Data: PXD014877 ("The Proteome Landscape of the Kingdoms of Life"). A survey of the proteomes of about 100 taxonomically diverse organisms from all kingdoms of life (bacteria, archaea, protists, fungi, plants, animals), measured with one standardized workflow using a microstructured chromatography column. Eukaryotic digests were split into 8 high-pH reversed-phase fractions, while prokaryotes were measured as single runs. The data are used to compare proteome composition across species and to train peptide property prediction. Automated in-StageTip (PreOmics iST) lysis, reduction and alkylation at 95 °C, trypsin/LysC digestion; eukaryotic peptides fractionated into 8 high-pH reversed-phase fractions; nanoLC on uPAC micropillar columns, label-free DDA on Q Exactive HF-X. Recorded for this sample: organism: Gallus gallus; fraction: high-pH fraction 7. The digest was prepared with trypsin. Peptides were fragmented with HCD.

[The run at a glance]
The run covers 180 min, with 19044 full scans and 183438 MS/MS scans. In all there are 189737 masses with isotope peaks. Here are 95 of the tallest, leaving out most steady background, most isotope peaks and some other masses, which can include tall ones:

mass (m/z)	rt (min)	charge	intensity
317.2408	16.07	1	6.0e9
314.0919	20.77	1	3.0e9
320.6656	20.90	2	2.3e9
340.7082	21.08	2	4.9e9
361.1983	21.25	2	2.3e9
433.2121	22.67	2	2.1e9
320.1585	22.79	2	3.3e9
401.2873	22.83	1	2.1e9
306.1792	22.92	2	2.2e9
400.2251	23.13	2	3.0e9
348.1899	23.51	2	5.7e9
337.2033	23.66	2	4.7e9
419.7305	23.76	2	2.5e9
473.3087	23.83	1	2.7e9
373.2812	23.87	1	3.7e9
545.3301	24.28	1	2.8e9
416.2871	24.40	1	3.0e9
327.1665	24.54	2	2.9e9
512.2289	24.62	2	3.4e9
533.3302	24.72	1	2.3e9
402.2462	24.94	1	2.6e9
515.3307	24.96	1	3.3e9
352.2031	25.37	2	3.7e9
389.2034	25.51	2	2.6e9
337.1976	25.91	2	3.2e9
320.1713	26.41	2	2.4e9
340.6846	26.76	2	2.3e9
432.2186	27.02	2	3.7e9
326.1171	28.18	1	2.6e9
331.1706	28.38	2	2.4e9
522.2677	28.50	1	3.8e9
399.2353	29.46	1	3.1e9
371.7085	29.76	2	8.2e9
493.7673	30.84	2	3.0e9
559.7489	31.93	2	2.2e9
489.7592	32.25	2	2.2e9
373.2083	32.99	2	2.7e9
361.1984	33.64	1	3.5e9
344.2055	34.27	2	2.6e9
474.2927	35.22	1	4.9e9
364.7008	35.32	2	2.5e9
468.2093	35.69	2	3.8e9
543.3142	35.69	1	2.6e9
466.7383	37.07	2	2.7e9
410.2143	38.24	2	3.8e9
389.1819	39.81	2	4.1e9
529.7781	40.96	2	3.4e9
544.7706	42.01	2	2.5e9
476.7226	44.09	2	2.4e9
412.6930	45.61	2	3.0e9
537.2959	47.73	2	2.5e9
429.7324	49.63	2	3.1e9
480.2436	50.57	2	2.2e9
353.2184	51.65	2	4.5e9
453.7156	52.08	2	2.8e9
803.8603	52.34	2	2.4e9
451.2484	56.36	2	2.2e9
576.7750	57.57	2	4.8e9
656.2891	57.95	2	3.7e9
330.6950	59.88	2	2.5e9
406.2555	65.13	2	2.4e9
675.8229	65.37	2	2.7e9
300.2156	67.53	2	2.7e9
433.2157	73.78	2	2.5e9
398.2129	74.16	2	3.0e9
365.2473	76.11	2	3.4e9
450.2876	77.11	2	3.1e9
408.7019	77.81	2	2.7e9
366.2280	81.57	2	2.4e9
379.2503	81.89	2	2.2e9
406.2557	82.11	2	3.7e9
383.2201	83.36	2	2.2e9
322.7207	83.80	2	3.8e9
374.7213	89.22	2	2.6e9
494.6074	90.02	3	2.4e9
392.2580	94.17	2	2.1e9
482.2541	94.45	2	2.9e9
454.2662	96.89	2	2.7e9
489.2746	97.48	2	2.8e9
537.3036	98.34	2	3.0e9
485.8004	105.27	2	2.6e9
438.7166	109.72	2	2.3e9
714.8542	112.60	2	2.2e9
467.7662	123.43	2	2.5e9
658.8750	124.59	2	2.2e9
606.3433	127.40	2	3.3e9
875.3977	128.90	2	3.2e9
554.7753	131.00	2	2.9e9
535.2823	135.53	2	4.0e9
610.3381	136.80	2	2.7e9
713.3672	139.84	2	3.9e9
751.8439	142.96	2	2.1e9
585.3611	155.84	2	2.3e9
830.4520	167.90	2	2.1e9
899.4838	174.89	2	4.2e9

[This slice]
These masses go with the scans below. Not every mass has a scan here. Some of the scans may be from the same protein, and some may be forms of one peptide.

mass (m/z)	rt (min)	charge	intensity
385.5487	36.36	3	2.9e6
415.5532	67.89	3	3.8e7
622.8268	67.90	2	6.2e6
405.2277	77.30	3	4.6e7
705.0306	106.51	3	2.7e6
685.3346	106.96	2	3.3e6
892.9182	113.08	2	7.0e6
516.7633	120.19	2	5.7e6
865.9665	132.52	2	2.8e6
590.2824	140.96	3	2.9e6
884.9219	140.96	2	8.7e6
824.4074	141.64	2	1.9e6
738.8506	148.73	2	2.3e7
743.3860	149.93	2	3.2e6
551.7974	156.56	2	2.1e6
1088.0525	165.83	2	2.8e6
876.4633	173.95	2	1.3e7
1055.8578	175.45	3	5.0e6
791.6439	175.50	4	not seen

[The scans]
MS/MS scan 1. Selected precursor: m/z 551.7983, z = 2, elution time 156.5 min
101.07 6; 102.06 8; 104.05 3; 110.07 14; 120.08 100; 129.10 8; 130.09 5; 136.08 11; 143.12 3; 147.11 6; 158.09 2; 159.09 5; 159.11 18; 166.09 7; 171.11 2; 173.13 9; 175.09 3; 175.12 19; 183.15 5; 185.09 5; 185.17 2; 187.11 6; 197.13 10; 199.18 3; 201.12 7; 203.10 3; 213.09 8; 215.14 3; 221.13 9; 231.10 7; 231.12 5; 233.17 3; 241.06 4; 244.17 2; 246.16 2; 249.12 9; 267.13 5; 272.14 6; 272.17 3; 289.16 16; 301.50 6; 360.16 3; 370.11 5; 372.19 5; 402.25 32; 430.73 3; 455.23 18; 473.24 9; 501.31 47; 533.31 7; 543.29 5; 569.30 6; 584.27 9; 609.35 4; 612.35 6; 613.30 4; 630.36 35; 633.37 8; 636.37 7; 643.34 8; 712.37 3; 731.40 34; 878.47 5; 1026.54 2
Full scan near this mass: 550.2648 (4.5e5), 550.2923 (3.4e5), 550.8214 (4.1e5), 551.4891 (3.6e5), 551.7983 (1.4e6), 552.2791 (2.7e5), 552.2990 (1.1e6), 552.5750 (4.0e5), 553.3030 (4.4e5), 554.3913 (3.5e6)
Labelled peaks:
* 120.08 = immonium F
* 501.31 = y4
* 630.36 = y5
* 731.40 = y6
* 402.25 = y3
* 175.12 = y1
* 455.23 = b4-H2O
* 289.16 = y2
* 197.13 = a2
* 221.13 = int(FT-CO)
* 584.27 = b5-H2O
* 249.12 = int(FT)
* 473.24 = b4
* 213.09 = int(TE-H2O)
* 102.06 = immonium E
* 231.10 = int(TE)
* 272.14 = y2-NH3
* 101.07 = immonium Q
* 612.35 = y5-H2O
* 372.19 = b3
* 878.47 = y7
* 543.29 = precursor-NH3^2+
* 203.10 = int(TE-CO)
* 430.73 = y7-H2O^2+
* 158.09 = y1-NH3
Possible sequences:
* [-17.0265]-QLFTEVINR (confidence 0.99)
From: Transport and golgi organization 2 homolog (TANGO2, A0A8V1A0Y9)

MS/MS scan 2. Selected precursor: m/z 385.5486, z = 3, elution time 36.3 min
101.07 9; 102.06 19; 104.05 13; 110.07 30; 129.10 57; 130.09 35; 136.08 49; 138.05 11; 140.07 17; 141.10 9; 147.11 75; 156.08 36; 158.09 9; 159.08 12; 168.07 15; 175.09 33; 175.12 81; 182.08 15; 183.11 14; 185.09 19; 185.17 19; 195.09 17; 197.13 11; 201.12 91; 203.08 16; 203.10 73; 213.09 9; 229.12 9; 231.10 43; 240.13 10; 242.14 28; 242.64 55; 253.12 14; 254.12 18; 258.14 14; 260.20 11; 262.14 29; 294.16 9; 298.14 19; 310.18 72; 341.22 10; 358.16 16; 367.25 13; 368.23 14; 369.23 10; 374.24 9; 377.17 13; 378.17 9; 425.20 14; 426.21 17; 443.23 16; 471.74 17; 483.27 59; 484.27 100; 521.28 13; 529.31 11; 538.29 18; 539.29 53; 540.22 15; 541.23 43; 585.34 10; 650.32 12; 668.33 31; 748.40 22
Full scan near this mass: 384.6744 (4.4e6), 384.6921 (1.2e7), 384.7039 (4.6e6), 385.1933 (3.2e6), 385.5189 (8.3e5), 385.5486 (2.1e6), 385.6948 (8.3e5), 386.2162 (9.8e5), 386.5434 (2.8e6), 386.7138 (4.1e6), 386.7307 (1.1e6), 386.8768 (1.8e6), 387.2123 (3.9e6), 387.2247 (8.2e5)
Labelled peaks:
* 147.11 = y1
* 129.10 = y1-H2O
* 136.08 = immonium Y
* 130.09 = y1-NH3
* 110.07 = immonium H
* 748.40 = y6
* 185.17 = a2
* 471.74 = y8^2+
* 443.23 = y7^2+
* 521.28 = y9^2+
* 260.20 = y2
* 585.34 = y5
Possible sequences:
* LVGHYTSHIK (confidence 0.98)
From: DENN domain containing 2D (DENND2D, A0A8V1A638)

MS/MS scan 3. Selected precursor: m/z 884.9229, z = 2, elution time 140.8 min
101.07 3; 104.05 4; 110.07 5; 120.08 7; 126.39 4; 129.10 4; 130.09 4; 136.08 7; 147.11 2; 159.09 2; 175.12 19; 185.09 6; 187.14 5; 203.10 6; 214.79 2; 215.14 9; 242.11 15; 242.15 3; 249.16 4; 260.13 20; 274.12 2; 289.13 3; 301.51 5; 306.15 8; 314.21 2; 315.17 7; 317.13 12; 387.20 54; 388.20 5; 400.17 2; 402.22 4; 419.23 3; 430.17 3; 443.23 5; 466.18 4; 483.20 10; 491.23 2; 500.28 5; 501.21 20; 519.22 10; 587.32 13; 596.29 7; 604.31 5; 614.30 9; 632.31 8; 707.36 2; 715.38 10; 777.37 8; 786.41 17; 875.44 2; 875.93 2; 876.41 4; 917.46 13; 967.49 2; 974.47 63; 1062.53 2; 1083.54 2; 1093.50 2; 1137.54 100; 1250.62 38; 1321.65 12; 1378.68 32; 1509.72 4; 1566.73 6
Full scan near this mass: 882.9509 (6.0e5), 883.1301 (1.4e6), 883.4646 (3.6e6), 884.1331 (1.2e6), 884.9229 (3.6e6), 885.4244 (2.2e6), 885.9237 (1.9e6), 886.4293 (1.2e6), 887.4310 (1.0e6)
Labelled peaks:
* 1137.54 = y10
* 974.47 = y9
* 387.20 = y3
* 1250.62 = y11
* 1378.68 = y13
* 501.21 = b6-H2O
* 260.13 = b3
* 175.12 = y1
* 786.41 = y7
* 242.11 = b3-H2O
* 587.32 = y5
* 917.46 = y8
* 317.13 = int(GMGA)
* 1321.65 = y12
* 715.38 = y6
* 519.22 = b6
* 614.30 = b7-H2O
* 777.37 = b8-H2O
* 632.31 = b7
* 136.08 = immonium Y
* 203.10 = b2
* 1566.73 = y15
* 185.09 = b2-H2O
* 500.28 = y4
* 604.31 = a7
* 1509.72 = y14
* 104.05 = immonium M
* 876.41 = precursor-NH3^2+
* 101.07 = immonium Q
* 242.15 = int(GAI)
* 875.93 = precursor-H2O^2+
* 491.23 = a6
Possible sequences:
* TTGMGAIYGMAQSIPDR (confidence 0.99)
From: sphinganine-1-phosphate aldolase (SGPL1, A0A8V0ZCP9)

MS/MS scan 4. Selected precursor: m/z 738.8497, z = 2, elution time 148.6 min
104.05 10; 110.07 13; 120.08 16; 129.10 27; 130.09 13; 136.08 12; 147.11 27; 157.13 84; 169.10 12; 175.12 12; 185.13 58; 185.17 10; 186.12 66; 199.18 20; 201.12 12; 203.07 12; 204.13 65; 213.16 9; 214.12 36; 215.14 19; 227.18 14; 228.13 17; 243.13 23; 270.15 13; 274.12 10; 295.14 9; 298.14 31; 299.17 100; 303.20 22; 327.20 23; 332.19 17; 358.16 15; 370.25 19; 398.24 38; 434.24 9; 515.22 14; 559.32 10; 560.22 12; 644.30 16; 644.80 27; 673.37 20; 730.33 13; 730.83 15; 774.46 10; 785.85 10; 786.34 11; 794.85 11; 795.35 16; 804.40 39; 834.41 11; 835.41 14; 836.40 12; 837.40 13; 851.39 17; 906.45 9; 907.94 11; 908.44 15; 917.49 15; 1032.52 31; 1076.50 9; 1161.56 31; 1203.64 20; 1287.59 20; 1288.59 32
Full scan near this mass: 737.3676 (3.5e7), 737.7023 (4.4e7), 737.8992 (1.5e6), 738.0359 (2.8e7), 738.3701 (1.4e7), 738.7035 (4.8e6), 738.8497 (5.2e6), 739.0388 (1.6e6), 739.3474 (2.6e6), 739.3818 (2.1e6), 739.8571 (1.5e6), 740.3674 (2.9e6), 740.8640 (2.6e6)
Labelled peaks:
* 299.17 = int(LNA)
* 804.40 = y7
* 1032.52 = y9
* 1161.56 = y10
* 298.14 = b3-H2O
* 129.10 = y1-H2O
* 147.11 = y1
* 673.37 = y6
* 332.19 = y3
* 917.49 = y8
* 358.16 = int(IED)
* 130.09 = y1-NH3
* 201.12 = y2-NH3
* 203.07 = b2
* 560.22 = b5
* 786.34 = b7-H2O
* 559.32 = y5
* 104.05 = immonium M
Possible sequences:
* DSIEDIMNNLNAK (confidence 0.90)
From: sphinganine-1-phosphate aldolase (SGPL1, A0A8V0ZCP9)

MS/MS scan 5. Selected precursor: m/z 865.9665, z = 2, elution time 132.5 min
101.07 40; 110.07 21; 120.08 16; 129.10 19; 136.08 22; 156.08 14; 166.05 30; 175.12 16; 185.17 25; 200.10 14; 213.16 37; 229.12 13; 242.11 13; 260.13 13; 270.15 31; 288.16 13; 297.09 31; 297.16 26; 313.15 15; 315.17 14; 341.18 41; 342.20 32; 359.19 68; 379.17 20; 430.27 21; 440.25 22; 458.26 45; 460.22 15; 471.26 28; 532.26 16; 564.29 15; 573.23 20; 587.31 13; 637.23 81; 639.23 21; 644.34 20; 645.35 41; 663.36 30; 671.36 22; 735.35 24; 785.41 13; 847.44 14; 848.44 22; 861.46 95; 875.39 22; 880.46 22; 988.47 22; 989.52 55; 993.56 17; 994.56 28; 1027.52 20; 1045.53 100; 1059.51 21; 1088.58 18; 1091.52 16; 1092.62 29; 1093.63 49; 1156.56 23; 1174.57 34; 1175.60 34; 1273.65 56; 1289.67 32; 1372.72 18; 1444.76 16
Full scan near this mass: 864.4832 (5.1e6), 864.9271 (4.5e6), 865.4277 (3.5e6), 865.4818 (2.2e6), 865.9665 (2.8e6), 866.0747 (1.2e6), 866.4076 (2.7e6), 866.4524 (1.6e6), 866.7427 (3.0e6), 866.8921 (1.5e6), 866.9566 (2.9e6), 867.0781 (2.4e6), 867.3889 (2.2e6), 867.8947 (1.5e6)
Labelled peaks:
* 861.46 = y8
* 989.52 = y9
* 101.07 = immonium Q
* 213.16 = b2
* 342.20 = b3
* 1289.67 = y12
* 185.17 = a2
* 1088.58 = y10
* 120.08 = immonium F
* 175.12 = y1
* 313.15 = int(QPS)
* 564.29 = y5
Possible sequences:
* LVEVNSVQPSIANFGR via the M+1 peak (confidence 0.99)
From: Folliculin-interacting protein 1 (FNIP1, Q5W4S4)

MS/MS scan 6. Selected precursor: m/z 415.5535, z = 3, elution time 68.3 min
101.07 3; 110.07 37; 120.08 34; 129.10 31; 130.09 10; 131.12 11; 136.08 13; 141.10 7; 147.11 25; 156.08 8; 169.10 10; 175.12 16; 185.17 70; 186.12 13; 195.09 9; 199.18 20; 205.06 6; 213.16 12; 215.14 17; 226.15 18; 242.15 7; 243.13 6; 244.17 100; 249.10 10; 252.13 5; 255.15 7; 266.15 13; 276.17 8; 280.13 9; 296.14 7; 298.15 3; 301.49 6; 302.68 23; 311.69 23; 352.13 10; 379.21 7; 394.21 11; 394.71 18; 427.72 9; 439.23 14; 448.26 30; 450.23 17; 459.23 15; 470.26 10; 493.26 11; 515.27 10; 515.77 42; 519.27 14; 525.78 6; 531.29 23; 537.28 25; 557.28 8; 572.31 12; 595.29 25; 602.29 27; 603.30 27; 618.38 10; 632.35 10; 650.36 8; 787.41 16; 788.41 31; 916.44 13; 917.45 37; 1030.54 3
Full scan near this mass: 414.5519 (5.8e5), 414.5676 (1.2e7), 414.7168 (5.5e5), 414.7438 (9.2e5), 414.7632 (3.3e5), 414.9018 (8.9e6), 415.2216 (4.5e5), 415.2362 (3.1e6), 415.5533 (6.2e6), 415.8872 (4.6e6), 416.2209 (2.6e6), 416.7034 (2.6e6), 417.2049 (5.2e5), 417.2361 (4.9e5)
Labelled peaks:
* 244.17 = y2
* 110.07 = immonium H
* 120.08 = immonium F
* 129.10 = y1-H2O
* 448.26 = y4
* 537.28 = b5
* 147.11 = y1
* 595.29 = y5
* 531.29 = y5-CH4SO
* 226.15 = y2-H2O
* 519.27 = b5-H2O
* 266.15 = y5-CH4SO^2+
* 493.26 = y9-H2O^2+
* 130.09 = y1-NH3
* 352.13 = int(M[+15.9949]GF)
* 632.35 = b6-H2O
* 427.72 = b8^2+
* 557.28 = y10-H2O^2+
* 650.36 = b6
* 379.21 = b3
* 242.15 = b2
* 296.14 = int(HGT)
* 101.07 = immonium Q
* 298.15 = y5^2+
Possible sequences:
* LQHGTIM[+15.9949]GFPK (confidence 0.99)
From: Glutamate dehydrogenase 1, mitochondrial (GLUD1, P00368)

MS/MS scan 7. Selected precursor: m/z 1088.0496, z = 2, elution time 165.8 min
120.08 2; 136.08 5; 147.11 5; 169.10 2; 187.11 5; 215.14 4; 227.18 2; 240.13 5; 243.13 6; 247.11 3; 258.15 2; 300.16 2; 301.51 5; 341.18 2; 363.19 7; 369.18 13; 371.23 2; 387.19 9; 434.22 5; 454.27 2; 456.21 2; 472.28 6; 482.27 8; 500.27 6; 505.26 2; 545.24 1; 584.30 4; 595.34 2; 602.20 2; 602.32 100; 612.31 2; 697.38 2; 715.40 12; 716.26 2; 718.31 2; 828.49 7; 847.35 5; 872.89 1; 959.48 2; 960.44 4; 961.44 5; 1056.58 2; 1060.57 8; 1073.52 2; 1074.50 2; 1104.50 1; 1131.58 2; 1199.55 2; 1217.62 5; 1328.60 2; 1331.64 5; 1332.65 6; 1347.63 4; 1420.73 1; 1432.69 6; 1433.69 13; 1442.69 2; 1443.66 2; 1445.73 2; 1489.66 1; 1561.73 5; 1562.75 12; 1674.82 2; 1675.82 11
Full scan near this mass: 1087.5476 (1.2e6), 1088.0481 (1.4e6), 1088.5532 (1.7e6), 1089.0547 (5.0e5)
Labelled peaks:
* 602.32 = y6
* 369.18 = b4-H2O
* 1433.69 = y13 13C
* 715.40 = y7
* 1675.82 = y15 13C
* 387.19 = b4
* 482.27 = b5-H2O
* 363.19 = y3
* 828.49 = y8
* 1432.69 = y13
* 500.27 = b5
* 472.28 = a5
* 1332.65 = y12 13C
* 243.13 = b2
* 240.13 = int(PAA)
* 434.22 = y4
* 1331.64 = y12
* 147.11 = y1
* 1561.73 = y14
* 584.30 = y6-H2O
* 215.14 = a2
* 456.21 = int(PAASE)
* 258.15 = y2-H2O
* 227.18 = int(IL)
* 595.34 = b6-H2O
* 300.16 = b3
* 1674.82 = y15
* 505.26 = y5
* 697.38 = y7-H2O
* 1056.58 = y10
* 1328.60 = b12-H2O
* 371.23 = int(GSIL)
* 169.10 = int(PA)
Possible sequences:
* LEGSILETDC[+57.0215]DILIPAASEK via the M+1 peak (confidence 0.99)
From: Glutamate dehydrogenase 1, mitochondrial (GLUD1, P00368)

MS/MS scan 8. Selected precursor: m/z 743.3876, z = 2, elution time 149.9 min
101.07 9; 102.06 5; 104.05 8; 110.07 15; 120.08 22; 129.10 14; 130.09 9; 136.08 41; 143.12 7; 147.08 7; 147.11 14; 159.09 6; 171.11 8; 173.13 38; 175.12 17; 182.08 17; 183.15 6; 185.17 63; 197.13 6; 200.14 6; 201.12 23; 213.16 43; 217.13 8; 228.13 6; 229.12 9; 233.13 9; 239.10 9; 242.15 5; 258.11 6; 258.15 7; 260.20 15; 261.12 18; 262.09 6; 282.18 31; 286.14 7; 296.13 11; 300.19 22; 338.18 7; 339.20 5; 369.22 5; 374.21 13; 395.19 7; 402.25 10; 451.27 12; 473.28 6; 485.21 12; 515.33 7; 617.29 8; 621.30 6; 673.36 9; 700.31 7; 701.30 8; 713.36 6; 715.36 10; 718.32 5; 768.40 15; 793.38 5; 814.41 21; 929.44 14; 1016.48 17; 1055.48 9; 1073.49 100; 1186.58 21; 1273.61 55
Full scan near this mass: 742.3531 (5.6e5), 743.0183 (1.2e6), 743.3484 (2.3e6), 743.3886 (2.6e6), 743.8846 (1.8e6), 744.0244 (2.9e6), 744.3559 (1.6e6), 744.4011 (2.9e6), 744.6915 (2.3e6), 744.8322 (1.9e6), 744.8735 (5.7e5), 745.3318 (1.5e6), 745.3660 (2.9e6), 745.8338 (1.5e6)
Labelled peaks:
* 1073.49 = y9
* 185.17 = a2
* 1273.61 = y11
* 213.16 = b2
* 136.08 = immonium Y
* 173.13 = int(LS-CO)
* 282.18 = b3-H2O
* 201.12 = int(LS)
* 120.08 = immonium F
* 300.19 = b3
* 814.41 = y6
* 1186.58 = y10
* 175.12 = y1
* 1016.48 = y8
* 929.44 = y7
* 451.27 = y3
* 229.12 = int(DI)
* 1055.48 = y9-H2O
* 171.11 = int(IG)
* 143.12 = int(IG-CO)
* 258.15 = int(SIG)
* 338.18 = y2
* 713.36 = y5
Possible sequences:
* VLSIGSDTFDIYR (confidence 0.90)
From: sphinganine-1-phosphate aldolase (SGPL1, A0A8V0ZCP9)

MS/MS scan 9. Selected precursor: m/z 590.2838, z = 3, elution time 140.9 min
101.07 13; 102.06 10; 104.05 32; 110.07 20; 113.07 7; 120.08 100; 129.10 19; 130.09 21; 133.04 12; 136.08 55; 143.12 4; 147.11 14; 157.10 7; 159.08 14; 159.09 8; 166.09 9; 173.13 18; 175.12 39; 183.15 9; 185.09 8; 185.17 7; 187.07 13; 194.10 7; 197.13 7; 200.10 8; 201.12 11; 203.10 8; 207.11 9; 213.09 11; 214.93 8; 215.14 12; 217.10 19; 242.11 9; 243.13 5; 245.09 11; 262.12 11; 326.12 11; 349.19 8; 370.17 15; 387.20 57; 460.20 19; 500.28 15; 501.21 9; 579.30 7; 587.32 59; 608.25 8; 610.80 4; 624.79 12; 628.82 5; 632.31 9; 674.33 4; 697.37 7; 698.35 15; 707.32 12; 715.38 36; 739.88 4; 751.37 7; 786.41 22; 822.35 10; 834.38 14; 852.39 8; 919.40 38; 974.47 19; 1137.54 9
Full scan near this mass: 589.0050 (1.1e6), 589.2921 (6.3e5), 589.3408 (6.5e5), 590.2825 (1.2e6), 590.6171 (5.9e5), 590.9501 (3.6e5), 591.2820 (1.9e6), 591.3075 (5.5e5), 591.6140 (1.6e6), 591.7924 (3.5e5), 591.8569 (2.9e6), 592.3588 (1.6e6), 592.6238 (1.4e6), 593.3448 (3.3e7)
The same neutral mass as scan 3, in a different charge state and at about the same time. The peaks in common include that scan's y1, y3, y4, y5, y6, y7, y9 and y10.
Labelled peaks:
* 587.32 = y5
* 387.20 = y3
* 136.08 = immonium Y
* 175.12 = y1
* 715.38 = y6
* 104.05 = immonium M
* 786.41 = y7
* 974.47 = y9
* 173.13 = int(SI-CO)
* 370.17 = y3-NH3
* 500.28 = y4
* 698.35 = y6-NH3
* 159.08 = int(TG)
* 101.07 = immonium Q
* 201.12 = int(SI)
* 213.09 = int(PD)
* 1137.54 = y10
* 501.21 = b6-H2O
* 242.11 = b3-H2O
* 632.31 = b7
* 203.10 = b2
* 185.09 = b2-H2O
* 349.19 = y6-H2O^2+
* 852.39 = b9
* 200.10 = int(AQ)
* 697.37 = y6-H2O
* 194.10 = y3^2+
Possible sequences:
* TTGMGAIYGMAQSIPDR (confidence 0.99)
From: sphinganine-1-phosphate aldolase (SGPL1, A0A8V0ZCP9)

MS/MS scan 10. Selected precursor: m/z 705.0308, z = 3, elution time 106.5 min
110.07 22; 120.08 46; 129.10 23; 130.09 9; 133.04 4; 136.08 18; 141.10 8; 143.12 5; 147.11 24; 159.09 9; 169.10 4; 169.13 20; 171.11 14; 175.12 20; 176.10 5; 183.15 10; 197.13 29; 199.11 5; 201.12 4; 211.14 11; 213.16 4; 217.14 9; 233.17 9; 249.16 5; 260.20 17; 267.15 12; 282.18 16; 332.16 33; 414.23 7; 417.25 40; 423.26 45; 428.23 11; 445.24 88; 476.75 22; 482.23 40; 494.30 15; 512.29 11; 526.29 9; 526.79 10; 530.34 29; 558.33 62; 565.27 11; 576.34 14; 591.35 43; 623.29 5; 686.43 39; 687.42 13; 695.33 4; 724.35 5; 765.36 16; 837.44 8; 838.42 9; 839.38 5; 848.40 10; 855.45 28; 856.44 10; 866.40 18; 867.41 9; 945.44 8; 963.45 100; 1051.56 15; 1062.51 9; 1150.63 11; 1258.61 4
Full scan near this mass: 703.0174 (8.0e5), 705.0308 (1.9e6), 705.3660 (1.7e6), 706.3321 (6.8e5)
Labelled peaks:
* 963.45 = y8
* 120.08 = immonium F
* 482.23 = y8^2+
* 855.45 = b8
* 110.07 = immonium H
* 476.75 = b9^2+
* 175.12 = y1
* 866.40 = y7
* 765.36 = y6
* 494.30 = int(PVVPT)
* 1051.56 = b10
* 1150.63 = b11
* 565.27 = y4
* 428.23 = b8^2+
* 526.79 = b10^2+ 13C
* 848.40 = y7-H2O
* 838.42 = b8-NH3
* 526.29 = b10^2+
* 1062.51 = y9
* 837.44 = b8-H2O
* 945.44 = y8-H2O
* 724.35 = b7-H2O
Possible sequences:
* FGK[+57.0215]HGGTIPVVPTAEFQDR (confidence 0.25)
* FGKH[+57.0215]GGTIPVVPTAEFQDR (confidence 0.10)
* none of these (confidence 0.65)
Localization is not certain.
From: Glutamate dehydrogenase 1, mitochondrial (GLUD1, P00368), if the peptide is right

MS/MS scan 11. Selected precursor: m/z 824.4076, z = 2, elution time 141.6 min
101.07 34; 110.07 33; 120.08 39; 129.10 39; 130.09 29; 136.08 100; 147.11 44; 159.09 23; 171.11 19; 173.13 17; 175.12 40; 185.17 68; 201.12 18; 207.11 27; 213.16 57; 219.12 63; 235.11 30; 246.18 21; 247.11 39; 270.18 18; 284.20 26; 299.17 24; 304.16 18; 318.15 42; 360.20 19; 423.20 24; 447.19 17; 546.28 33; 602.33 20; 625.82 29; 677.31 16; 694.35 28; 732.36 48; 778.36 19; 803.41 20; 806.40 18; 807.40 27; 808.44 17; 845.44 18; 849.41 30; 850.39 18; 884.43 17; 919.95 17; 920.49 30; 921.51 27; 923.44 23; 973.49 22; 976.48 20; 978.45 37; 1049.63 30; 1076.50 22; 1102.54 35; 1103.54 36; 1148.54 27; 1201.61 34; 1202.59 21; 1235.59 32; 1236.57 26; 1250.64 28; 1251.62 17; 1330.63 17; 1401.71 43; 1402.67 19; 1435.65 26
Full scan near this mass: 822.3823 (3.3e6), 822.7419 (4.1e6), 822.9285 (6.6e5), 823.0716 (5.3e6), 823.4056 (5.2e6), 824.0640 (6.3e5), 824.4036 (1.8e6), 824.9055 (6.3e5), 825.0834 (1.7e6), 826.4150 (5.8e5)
Labelled peaks:
* 185.17 = a2
* 213.16 = b2
* 175.12 = y1
* 978.45 = y8
* 546.28 = y9^2+
* 1235.59 = y11
* 849.41 = y7
* 1148.54 = y10
* 1435.65 = y13
* 284.20 = b3
* 159.09 = immonium W
* 778.36 = y6
* 677.31 = y5
Possible sequences:
* VLAESGLEATANMWR (confidence 0.99)
From: Folliculin-interacting protein 1 (FNIP1, Q5W4S4)

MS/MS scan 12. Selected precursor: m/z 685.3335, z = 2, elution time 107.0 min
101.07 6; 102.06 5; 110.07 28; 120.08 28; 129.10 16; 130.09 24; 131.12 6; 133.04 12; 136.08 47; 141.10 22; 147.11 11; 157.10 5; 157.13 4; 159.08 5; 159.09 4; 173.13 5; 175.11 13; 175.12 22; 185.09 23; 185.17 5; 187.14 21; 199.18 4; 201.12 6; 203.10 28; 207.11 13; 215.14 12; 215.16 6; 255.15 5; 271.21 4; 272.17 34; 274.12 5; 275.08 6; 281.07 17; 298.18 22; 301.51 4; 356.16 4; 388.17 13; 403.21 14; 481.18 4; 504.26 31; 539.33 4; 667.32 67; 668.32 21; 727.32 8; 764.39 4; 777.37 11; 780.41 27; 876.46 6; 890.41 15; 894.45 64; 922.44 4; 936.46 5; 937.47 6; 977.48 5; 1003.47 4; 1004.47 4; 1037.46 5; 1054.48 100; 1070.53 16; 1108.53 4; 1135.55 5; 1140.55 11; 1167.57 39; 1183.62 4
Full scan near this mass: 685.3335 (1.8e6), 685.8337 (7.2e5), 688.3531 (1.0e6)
Labelled peaks:
* 1054.48 = y8
* 667.32 = y5
* 894.45 = y7
* 136.08 = immonium Y
* 1167.57 = y9
* 272.17 = y2
* 504.26 = y4
* 203.10 = b2
* 780.41 = y6
* 185.09 = b2-H2O
* 298.18 = b3-H2O
* 175.12 = y1
* 187.14 = int(TI-CO)
* 403.21 = y3
* 388.17 = int(IC[+57.0215]N)
* 175.11 = a2
* 133.04 = immonium C(cam)
* 215.14 = int(TI)
* 275.08 = int(C[+57.0215]N)
* 255.15 = y2-NH3
* 1037.46 = y8-NH3
* 274.12 = int(IC[+57.0215])
Possible sequences:
* TTIC[+57.0215]NLYTMPR (confidence 0.99)
From: Folliculin-interacting protein 1 (FNIP1, Q5W4S4)

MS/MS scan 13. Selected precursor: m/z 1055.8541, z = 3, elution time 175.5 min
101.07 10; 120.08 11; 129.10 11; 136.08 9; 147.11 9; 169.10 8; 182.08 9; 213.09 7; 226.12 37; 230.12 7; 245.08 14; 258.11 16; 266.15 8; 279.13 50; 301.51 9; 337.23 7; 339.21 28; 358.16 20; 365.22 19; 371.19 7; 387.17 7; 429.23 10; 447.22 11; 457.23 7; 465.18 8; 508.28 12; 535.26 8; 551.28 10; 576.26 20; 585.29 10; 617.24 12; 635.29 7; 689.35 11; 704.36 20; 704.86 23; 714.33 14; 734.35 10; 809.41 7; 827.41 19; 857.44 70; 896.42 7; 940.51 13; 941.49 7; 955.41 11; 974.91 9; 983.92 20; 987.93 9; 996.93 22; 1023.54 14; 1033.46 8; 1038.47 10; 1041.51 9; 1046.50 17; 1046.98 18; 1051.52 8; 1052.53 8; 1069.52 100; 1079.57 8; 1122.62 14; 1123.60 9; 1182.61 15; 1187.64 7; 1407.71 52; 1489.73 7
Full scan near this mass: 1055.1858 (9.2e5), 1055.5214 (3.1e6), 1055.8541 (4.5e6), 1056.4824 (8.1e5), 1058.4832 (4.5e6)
Labelled peaks:
* 1069.52 = y10
* 857.44 = y8
* 1407.71 = y13
* 226.12 = int(PQ)
* 339.21 = int(PQL)
* 704.86 = y13^2+ 13C
* 576.26 = y5
* 704.36 = y13^2+
* 358.16 = b3
* 827.41 = b7
* 258.11 = int(QE)
* 1182.61 = y11
* 1023.54 = b9-H2O
* 714.33 = b6
* 1122.62 = b10-H2O
* 245.08 = b2
* 447.22 = y4
* 129.10 = y1-H2O
* 689.35 = y6
* 429.23 = y8^2+
* 101.07 = immonium Q
* 551.28 = int(PQLPD)
* 585.29 = b5
* 147.11 = y1
* 1123.60 = b10-NH3
* 169.10 = int(PA)
* 535.26 = y10^2+
* 1051.52 = y10-H2O
* 213.09 = int(PD)
* 230.12 = int(QE-CO)
* 457.23 = b4
* 371.19 = int(QEL)
* 809.41 = b7-H2O
Possible sequences:
* EDLVQELLTVMNNQEPQLPDPAIEDQGK via the M+2 peak (confidence 0.85)
* EDLVQELLTVMNN[+0.9840]QEPQLPDPAIEDQGK via the M+1 peak (confidence 0.05)
* EDLVQELLTVMN[+0.9840]NQEPQLPDPAIEDQGK via the M+1 peak (confidence 0.05)
The 1 Da shift has two readings: isotope or deamidation.
From: Transport and golgi organization 2 homolog (TANGO2, A0A8V1A0Y9)

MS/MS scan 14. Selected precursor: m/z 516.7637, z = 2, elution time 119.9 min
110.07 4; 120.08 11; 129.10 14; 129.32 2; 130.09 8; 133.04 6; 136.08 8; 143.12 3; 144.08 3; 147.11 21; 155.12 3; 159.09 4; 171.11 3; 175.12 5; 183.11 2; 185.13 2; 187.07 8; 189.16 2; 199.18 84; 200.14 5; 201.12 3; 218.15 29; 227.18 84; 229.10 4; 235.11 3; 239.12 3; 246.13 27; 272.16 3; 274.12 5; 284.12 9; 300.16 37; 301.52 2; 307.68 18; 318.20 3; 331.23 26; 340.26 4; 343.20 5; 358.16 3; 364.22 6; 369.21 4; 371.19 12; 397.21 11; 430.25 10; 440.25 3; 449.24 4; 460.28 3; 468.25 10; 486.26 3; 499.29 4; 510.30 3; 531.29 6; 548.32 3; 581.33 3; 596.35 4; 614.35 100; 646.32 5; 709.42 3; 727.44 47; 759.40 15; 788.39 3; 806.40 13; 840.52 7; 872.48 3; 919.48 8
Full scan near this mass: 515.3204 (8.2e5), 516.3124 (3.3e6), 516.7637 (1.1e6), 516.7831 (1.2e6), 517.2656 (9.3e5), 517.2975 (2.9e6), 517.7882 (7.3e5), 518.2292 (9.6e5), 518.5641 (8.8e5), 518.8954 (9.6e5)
Labelled peaks:
* 246.13 = a2
* 147.11 = y1
* 759.40 = y6
* 129.10 = y1-H2O
* 430.25 = y3
* 130.09 = y1-NH3
* 133.04 = a1
* 531.29 = y4
* 274.12 = b2
* 646.32 = y5
* 159.09 = immonium W
Possible sequences:
* C[+57.0215]LLDTPWK (confidence 0.95)
From: Transport and golgi organization 2 homolog (TANGO2, A0A8V1A0Y9)

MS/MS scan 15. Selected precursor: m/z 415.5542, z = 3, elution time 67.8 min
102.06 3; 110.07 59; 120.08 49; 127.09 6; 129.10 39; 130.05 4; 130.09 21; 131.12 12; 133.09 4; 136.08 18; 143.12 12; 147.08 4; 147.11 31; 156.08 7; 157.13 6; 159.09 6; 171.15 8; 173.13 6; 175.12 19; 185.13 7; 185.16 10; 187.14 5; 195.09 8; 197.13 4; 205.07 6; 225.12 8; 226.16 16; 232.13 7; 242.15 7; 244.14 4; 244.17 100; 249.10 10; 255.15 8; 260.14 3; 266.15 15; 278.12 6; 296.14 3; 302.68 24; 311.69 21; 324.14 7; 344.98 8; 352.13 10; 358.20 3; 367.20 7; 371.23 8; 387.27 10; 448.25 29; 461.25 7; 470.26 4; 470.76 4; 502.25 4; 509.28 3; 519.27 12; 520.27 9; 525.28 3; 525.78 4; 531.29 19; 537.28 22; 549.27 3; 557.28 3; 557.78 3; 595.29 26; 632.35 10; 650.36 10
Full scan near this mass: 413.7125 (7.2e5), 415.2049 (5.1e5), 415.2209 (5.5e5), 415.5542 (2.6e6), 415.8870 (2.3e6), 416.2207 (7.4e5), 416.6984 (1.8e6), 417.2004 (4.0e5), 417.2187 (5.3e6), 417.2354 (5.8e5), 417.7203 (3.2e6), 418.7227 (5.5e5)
Same precursor as scan 6. The peaks in common include scan 6's b2, b5, b6, y1, y2, y4 and y5.
Labelled peaks:
* 244.17 = y2
* 110.07 = immonium H
* 120.08 = immonium F
* 129.10 = y1-H2O
* 147.11 = y1
* 448.25 = y4
* 595.29 = y5
* 537.28 = b5
* 130.09 = y1-NH3
* 531.29 = y5-CH4SO
* 226.16 = y2-H2O
* 519.27 = b5-H2O
* 632.35 = b6-H2O
* 352.13 = int(M[+15.9949]GF)
* 650.36 = b6
* 195.09 = int(HG)
* 225.12 = b2-NH3
* 242.15 = b2
* 205.07 = int(M[+15.9949]G)
* 278.12 = int(HGT-H2O)
* 557.78 = y10-H2O^2+ 13C
* 557.28 = y10-H2O^2+
* 296.14 = int(HGT)
* 260.14 = b5-H2O^2+
* 509.28 = a5
Possible sequences:
* LQHGTIM[+15.9949]GFPK (confidence 0.99)
From: Glutamate dehydrogenase 1, mitochondrial (GLUD1, P00368)

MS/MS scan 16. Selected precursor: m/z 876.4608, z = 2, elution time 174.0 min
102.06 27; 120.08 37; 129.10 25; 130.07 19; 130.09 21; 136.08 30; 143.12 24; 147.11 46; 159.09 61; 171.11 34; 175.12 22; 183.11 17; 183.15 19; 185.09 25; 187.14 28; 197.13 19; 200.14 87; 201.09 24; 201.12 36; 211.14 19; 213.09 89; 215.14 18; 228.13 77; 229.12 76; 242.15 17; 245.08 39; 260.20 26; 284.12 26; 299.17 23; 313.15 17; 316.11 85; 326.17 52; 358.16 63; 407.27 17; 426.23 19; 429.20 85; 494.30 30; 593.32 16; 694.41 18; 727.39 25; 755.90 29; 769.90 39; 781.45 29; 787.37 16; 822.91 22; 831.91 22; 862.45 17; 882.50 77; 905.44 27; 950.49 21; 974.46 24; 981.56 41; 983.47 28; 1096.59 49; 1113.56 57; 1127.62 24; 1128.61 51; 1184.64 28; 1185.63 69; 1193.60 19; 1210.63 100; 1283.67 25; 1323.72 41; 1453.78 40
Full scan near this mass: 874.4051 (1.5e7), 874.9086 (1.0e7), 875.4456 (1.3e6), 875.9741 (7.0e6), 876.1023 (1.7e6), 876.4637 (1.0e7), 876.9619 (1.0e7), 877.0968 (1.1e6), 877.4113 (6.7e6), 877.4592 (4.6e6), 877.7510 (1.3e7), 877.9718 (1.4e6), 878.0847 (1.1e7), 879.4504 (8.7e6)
Labelled peaks:
* 1210.63 = y11
* 429.20 = b4
* 316.11 = int(DEA)
* 882.50 = y8
* 229.12 = b2
* 358.16 = b3
* 1096.59 = y10
* 147.11 = y1
* 981.56 = y9
* 1323.72 = y12
* 120.08 = immonium F
* 201.12 = a2
* 494.30 = y4
* 781.45 = y7
* 102.06 = immonium E
* 260.20 = y2
* 129.10 = y1-H2O
* 299.17 = int(ALN)
* 130.09 = y1-NH3
* 1193.60 = y11-NH3
* 694.41 = y6
* 407.27 = y3
Possible sequences:
* IDEALNDVTSSLSFLK (confidence 0.99)
From: sphinganine-1-phosphate aldolase (SGPL1, A0A8V0ZCP9)

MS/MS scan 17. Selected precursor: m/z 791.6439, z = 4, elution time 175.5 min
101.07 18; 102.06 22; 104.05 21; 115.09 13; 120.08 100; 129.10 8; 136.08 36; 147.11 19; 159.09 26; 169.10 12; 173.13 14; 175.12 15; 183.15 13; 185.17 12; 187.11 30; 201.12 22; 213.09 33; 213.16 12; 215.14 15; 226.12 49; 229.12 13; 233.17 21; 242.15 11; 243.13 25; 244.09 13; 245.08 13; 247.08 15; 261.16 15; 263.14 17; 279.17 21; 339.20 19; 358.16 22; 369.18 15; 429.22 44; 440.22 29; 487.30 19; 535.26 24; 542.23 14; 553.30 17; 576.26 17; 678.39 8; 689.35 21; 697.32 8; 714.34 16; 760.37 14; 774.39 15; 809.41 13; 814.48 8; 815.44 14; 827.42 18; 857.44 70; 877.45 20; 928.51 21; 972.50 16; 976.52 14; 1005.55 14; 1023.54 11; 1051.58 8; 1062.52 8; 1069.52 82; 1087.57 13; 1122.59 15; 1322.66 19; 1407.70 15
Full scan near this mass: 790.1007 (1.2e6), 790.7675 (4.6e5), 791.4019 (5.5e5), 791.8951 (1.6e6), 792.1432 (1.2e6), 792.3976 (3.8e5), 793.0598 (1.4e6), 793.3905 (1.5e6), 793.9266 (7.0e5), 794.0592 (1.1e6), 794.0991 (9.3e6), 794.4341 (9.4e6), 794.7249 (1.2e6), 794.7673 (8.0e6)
Labelled peaks:
* 1069.52 = y10
* 857.44 = y8
* 429.22 = y8^2+
* 187.11 = y2-NH3
* 535.26 = y10^2+
* 358.16 = b3
* 102.06 = a1
* 689.35 = y6
* 104.05 = immonium M
* 339.20 = int(PQL)
* 147.11 = y1
* 827.42 = b7
* 101.07 = immonium Q
* 576.26 = y5
* 714.34 = b6
* 1407.70 = y13
* 1122.59 = b10-H2O
* 760.37 = y7
* 809.41 = b7-H2O
* 245.08 = b2
* 1023.54 = b9-H2O
* 129.10 = y1-H2O
* 697.32 = b6-NH3
Possible sequences:
* EDLVQELLTVMNNQEPQLPDPAIEDQGK (confidence 0.90)
From: Transport and golgi organization 2 homolog (TANGO2, A0A8V1A0Y9)

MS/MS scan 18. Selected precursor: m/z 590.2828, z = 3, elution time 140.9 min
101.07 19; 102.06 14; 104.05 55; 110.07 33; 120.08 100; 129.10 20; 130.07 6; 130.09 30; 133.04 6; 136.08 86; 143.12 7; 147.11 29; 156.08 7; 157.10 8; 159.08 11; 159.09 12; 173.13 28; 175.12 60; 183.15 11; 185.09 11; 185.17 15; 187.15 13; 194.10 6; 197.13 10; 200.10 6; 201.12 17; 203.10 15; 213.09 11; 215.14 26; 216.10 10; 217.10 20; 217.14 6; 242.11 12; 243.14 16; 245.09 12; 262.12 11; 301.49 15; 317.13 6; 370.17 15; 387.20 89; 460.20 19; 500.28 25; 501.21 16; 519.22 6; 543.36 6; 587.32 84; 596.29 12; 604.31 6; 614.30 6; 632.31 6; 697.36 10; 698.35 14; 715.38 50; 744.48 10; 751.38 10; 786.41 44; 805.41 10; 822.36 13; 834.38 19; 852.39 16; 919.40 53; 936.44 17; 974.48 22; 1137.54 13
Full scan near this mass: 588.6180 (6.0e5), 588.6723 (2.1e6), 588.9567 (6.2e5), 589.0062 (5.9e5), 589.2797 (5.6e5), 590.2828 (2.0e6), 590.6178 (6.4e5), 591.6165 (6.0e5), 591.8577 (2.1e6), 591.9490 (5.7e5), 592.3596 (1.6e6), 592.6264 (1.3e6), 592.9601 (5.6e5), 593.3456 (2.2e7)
The same precursor as scan 9 and at about the same time. Recurring here: that scan's y3, y3^2+, y4, y5, y6, y7, y9 and y10.
Labelled peaks:
* 387.20 = y3
* 136.08 = immonium Y
* 587.32 = y5
* 175.12 = y1
* 104.05 = immonium M
* 715.38 = y6
* 786.41 = y7
* 173.13 = int(SI-CO)
* 500.28 = y4
* 974.48 = y9
* 101.07 = immonium Q
* 834.38 = b9-H2O
* 201.12 = int(SI)
* 501.21 = b6-H2O
* 852.39 = b9
* 203.10 = b2
* 370.17 = y3-NH3
* 698.35 = y6-NH3
* 1137.54 = y10
* 242.11 = b3-H2O
* 185.09 = b2-H2O
* 159.08 = int(TG)
* 213.09 = int(PD)
* 216.10 = int(QS)
* 632.31 = b7
* 194.10 = y3^2+
* 200.10 = int(AQ)
* 604.31 = a7
* 519.22 = b6
* 614.30 = b7-H2O
* 317.13 = int(GMGA)
Possible sequences:
* TTGMGAIYGMAQSIPDR (confidence 0.99)
From: sphinganine-1-phosphate aldolase (SGPL1, A0A8V0ZCP9)

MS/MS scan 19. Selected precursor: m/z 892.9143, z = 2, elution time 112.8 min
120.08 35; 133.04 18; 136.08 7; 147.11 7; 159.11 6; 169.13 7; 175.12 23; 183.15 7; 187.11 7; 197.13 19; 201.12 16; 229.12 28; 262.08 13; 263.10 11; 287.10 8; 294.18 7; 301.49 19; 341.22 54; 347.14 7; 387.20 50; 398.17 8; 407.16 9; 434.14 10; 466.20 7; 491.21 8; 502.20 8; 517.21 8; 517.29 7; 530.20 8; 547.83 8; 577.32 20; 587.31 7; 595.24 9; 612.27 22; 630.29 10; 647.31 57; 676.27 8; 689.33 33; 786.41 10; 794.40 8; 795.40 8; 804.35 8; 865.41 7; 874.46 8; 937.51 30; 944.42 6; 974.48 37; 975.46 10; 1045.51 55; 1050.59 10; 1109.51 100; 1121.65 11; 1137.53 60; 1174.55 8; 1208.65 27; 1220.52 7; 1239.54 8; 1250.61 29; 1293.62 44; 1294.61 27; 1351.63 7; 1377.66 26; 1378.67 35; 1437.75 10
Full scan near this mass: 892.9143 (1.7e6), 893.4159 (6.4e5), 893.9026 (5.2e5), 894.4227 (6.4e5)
Compared with scan 3, the neutral mass is about 15.98 Da heavier. The peaks in common include that scan's y1, y3, y5, y7, y9, y10, y11 and y13.
Labelled peaks:
* 1137.53 = y10
* 387.20 = y3
* 974.48 = y9
* 1378.67 = y13
* 1250.61 = y11
* 175.12 = y1
* 262.08 = int(GM[+15.9949]G)
* 786.41 = y7
* 630.29 = b7-H2O
* 407.16 = b4
* 517.21 = b6-H2O
* 136.08 = immonium Y
* 587.31 = y5
Possible sequences:
* TTGM[+15.9949]GAIYGMAQSIPDR (confidence 0.90)
From: sphinganine-1-phosphate aldolase (SGPL1, A0A8V0ZCP9)

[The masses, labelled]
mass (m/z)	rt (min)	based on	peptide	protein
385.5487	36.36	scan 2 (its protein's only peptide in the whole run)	LVGHYTSHIK	DENND2D (rests on one peptide)
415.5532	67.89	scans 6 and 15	LQHGTIM[+15.9949]GFPK	GLUD1
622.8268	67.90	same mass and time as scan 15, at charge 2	LQHGTIM[+15.9949]GFPK	GLUD1
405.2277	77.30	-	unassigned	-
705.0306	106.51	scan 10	FGK[+57.0215]HGGTIPVVPTAEFQDR (only a guess)	GLUD1, if the peptide is right
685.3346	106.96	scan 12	TTIC[+57.0215]NLYTMPR	FNIP1
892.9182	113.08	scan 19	TTGM[+15.9949]GAIYGMAQSIPDR	SGPL1
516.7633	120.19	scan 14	C[+57.0215]LLDTPWK	TANGO2
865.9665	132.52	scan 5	LVEVNSVQPSIANFGR via the M+1 peak	FNIP1
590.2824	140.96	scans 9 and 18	TTGMGAIYGMAQSIPDR	SGPL1
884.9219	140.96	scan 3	TTGMGAIYGMAQSIPDR	SGPL1
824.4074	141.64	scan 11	VLAESGLEATANMWR	FNIP1
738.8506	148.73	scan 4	DSIEDIMNNLNAK	SGPL1
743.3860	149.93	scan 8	VLSIGSDTFDIYR	SGPL1
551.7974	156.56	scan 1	[-17.0265]-QLFTEVINR	TANGO2
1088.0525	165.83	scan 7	LEGSILETDC[+57.0215]DILIPAASEK via the M+1 peak	GLUD1
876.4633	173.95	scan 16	IDEALNDVTSSLSFLK	SGPL1
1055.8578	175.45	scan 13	EDLVQELLTVMNNQEPQLPDPAIEDQGK via the M+2 peak	TANGO2
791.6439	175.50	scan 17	EDLVQELLTVMNNQEPQLPDPAIEDQGK	TANGO2

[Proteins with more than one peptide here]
- Scans 1, 13, 14 and 17: 3 peptides of Transport and golgi organization 2 homolog (TANGO2, A0A8V1A0Y9). These scans cover residues 181-188, 195-203 and 210-237 of its 299 residues.
- Scans 3, 4, 8, 9, 16, 18 and 19: 4 peptides of sphinganine-1-phosphate aldolase (SGPL1, A0A8V0ZCP9). These scans cover residues 119-134, 478-490 and 534-563 of its 596 residues.
- Scans 5, 11 and 12: 3 peptides of Folliculin-interacting protein 1 (FNIP1, Q5W4S4). These scans cover residues 391-401, 679-693 and 974-989 of its 1157 residues.
- Scans 6, 7 and 15: 2 peptides of Glutamate dehydrogenase 1, mitochondrial (GLUD1, P00368). These scans cover residues 299-309 and 313-332 of its 503 residues. Scan 10 may belong here too.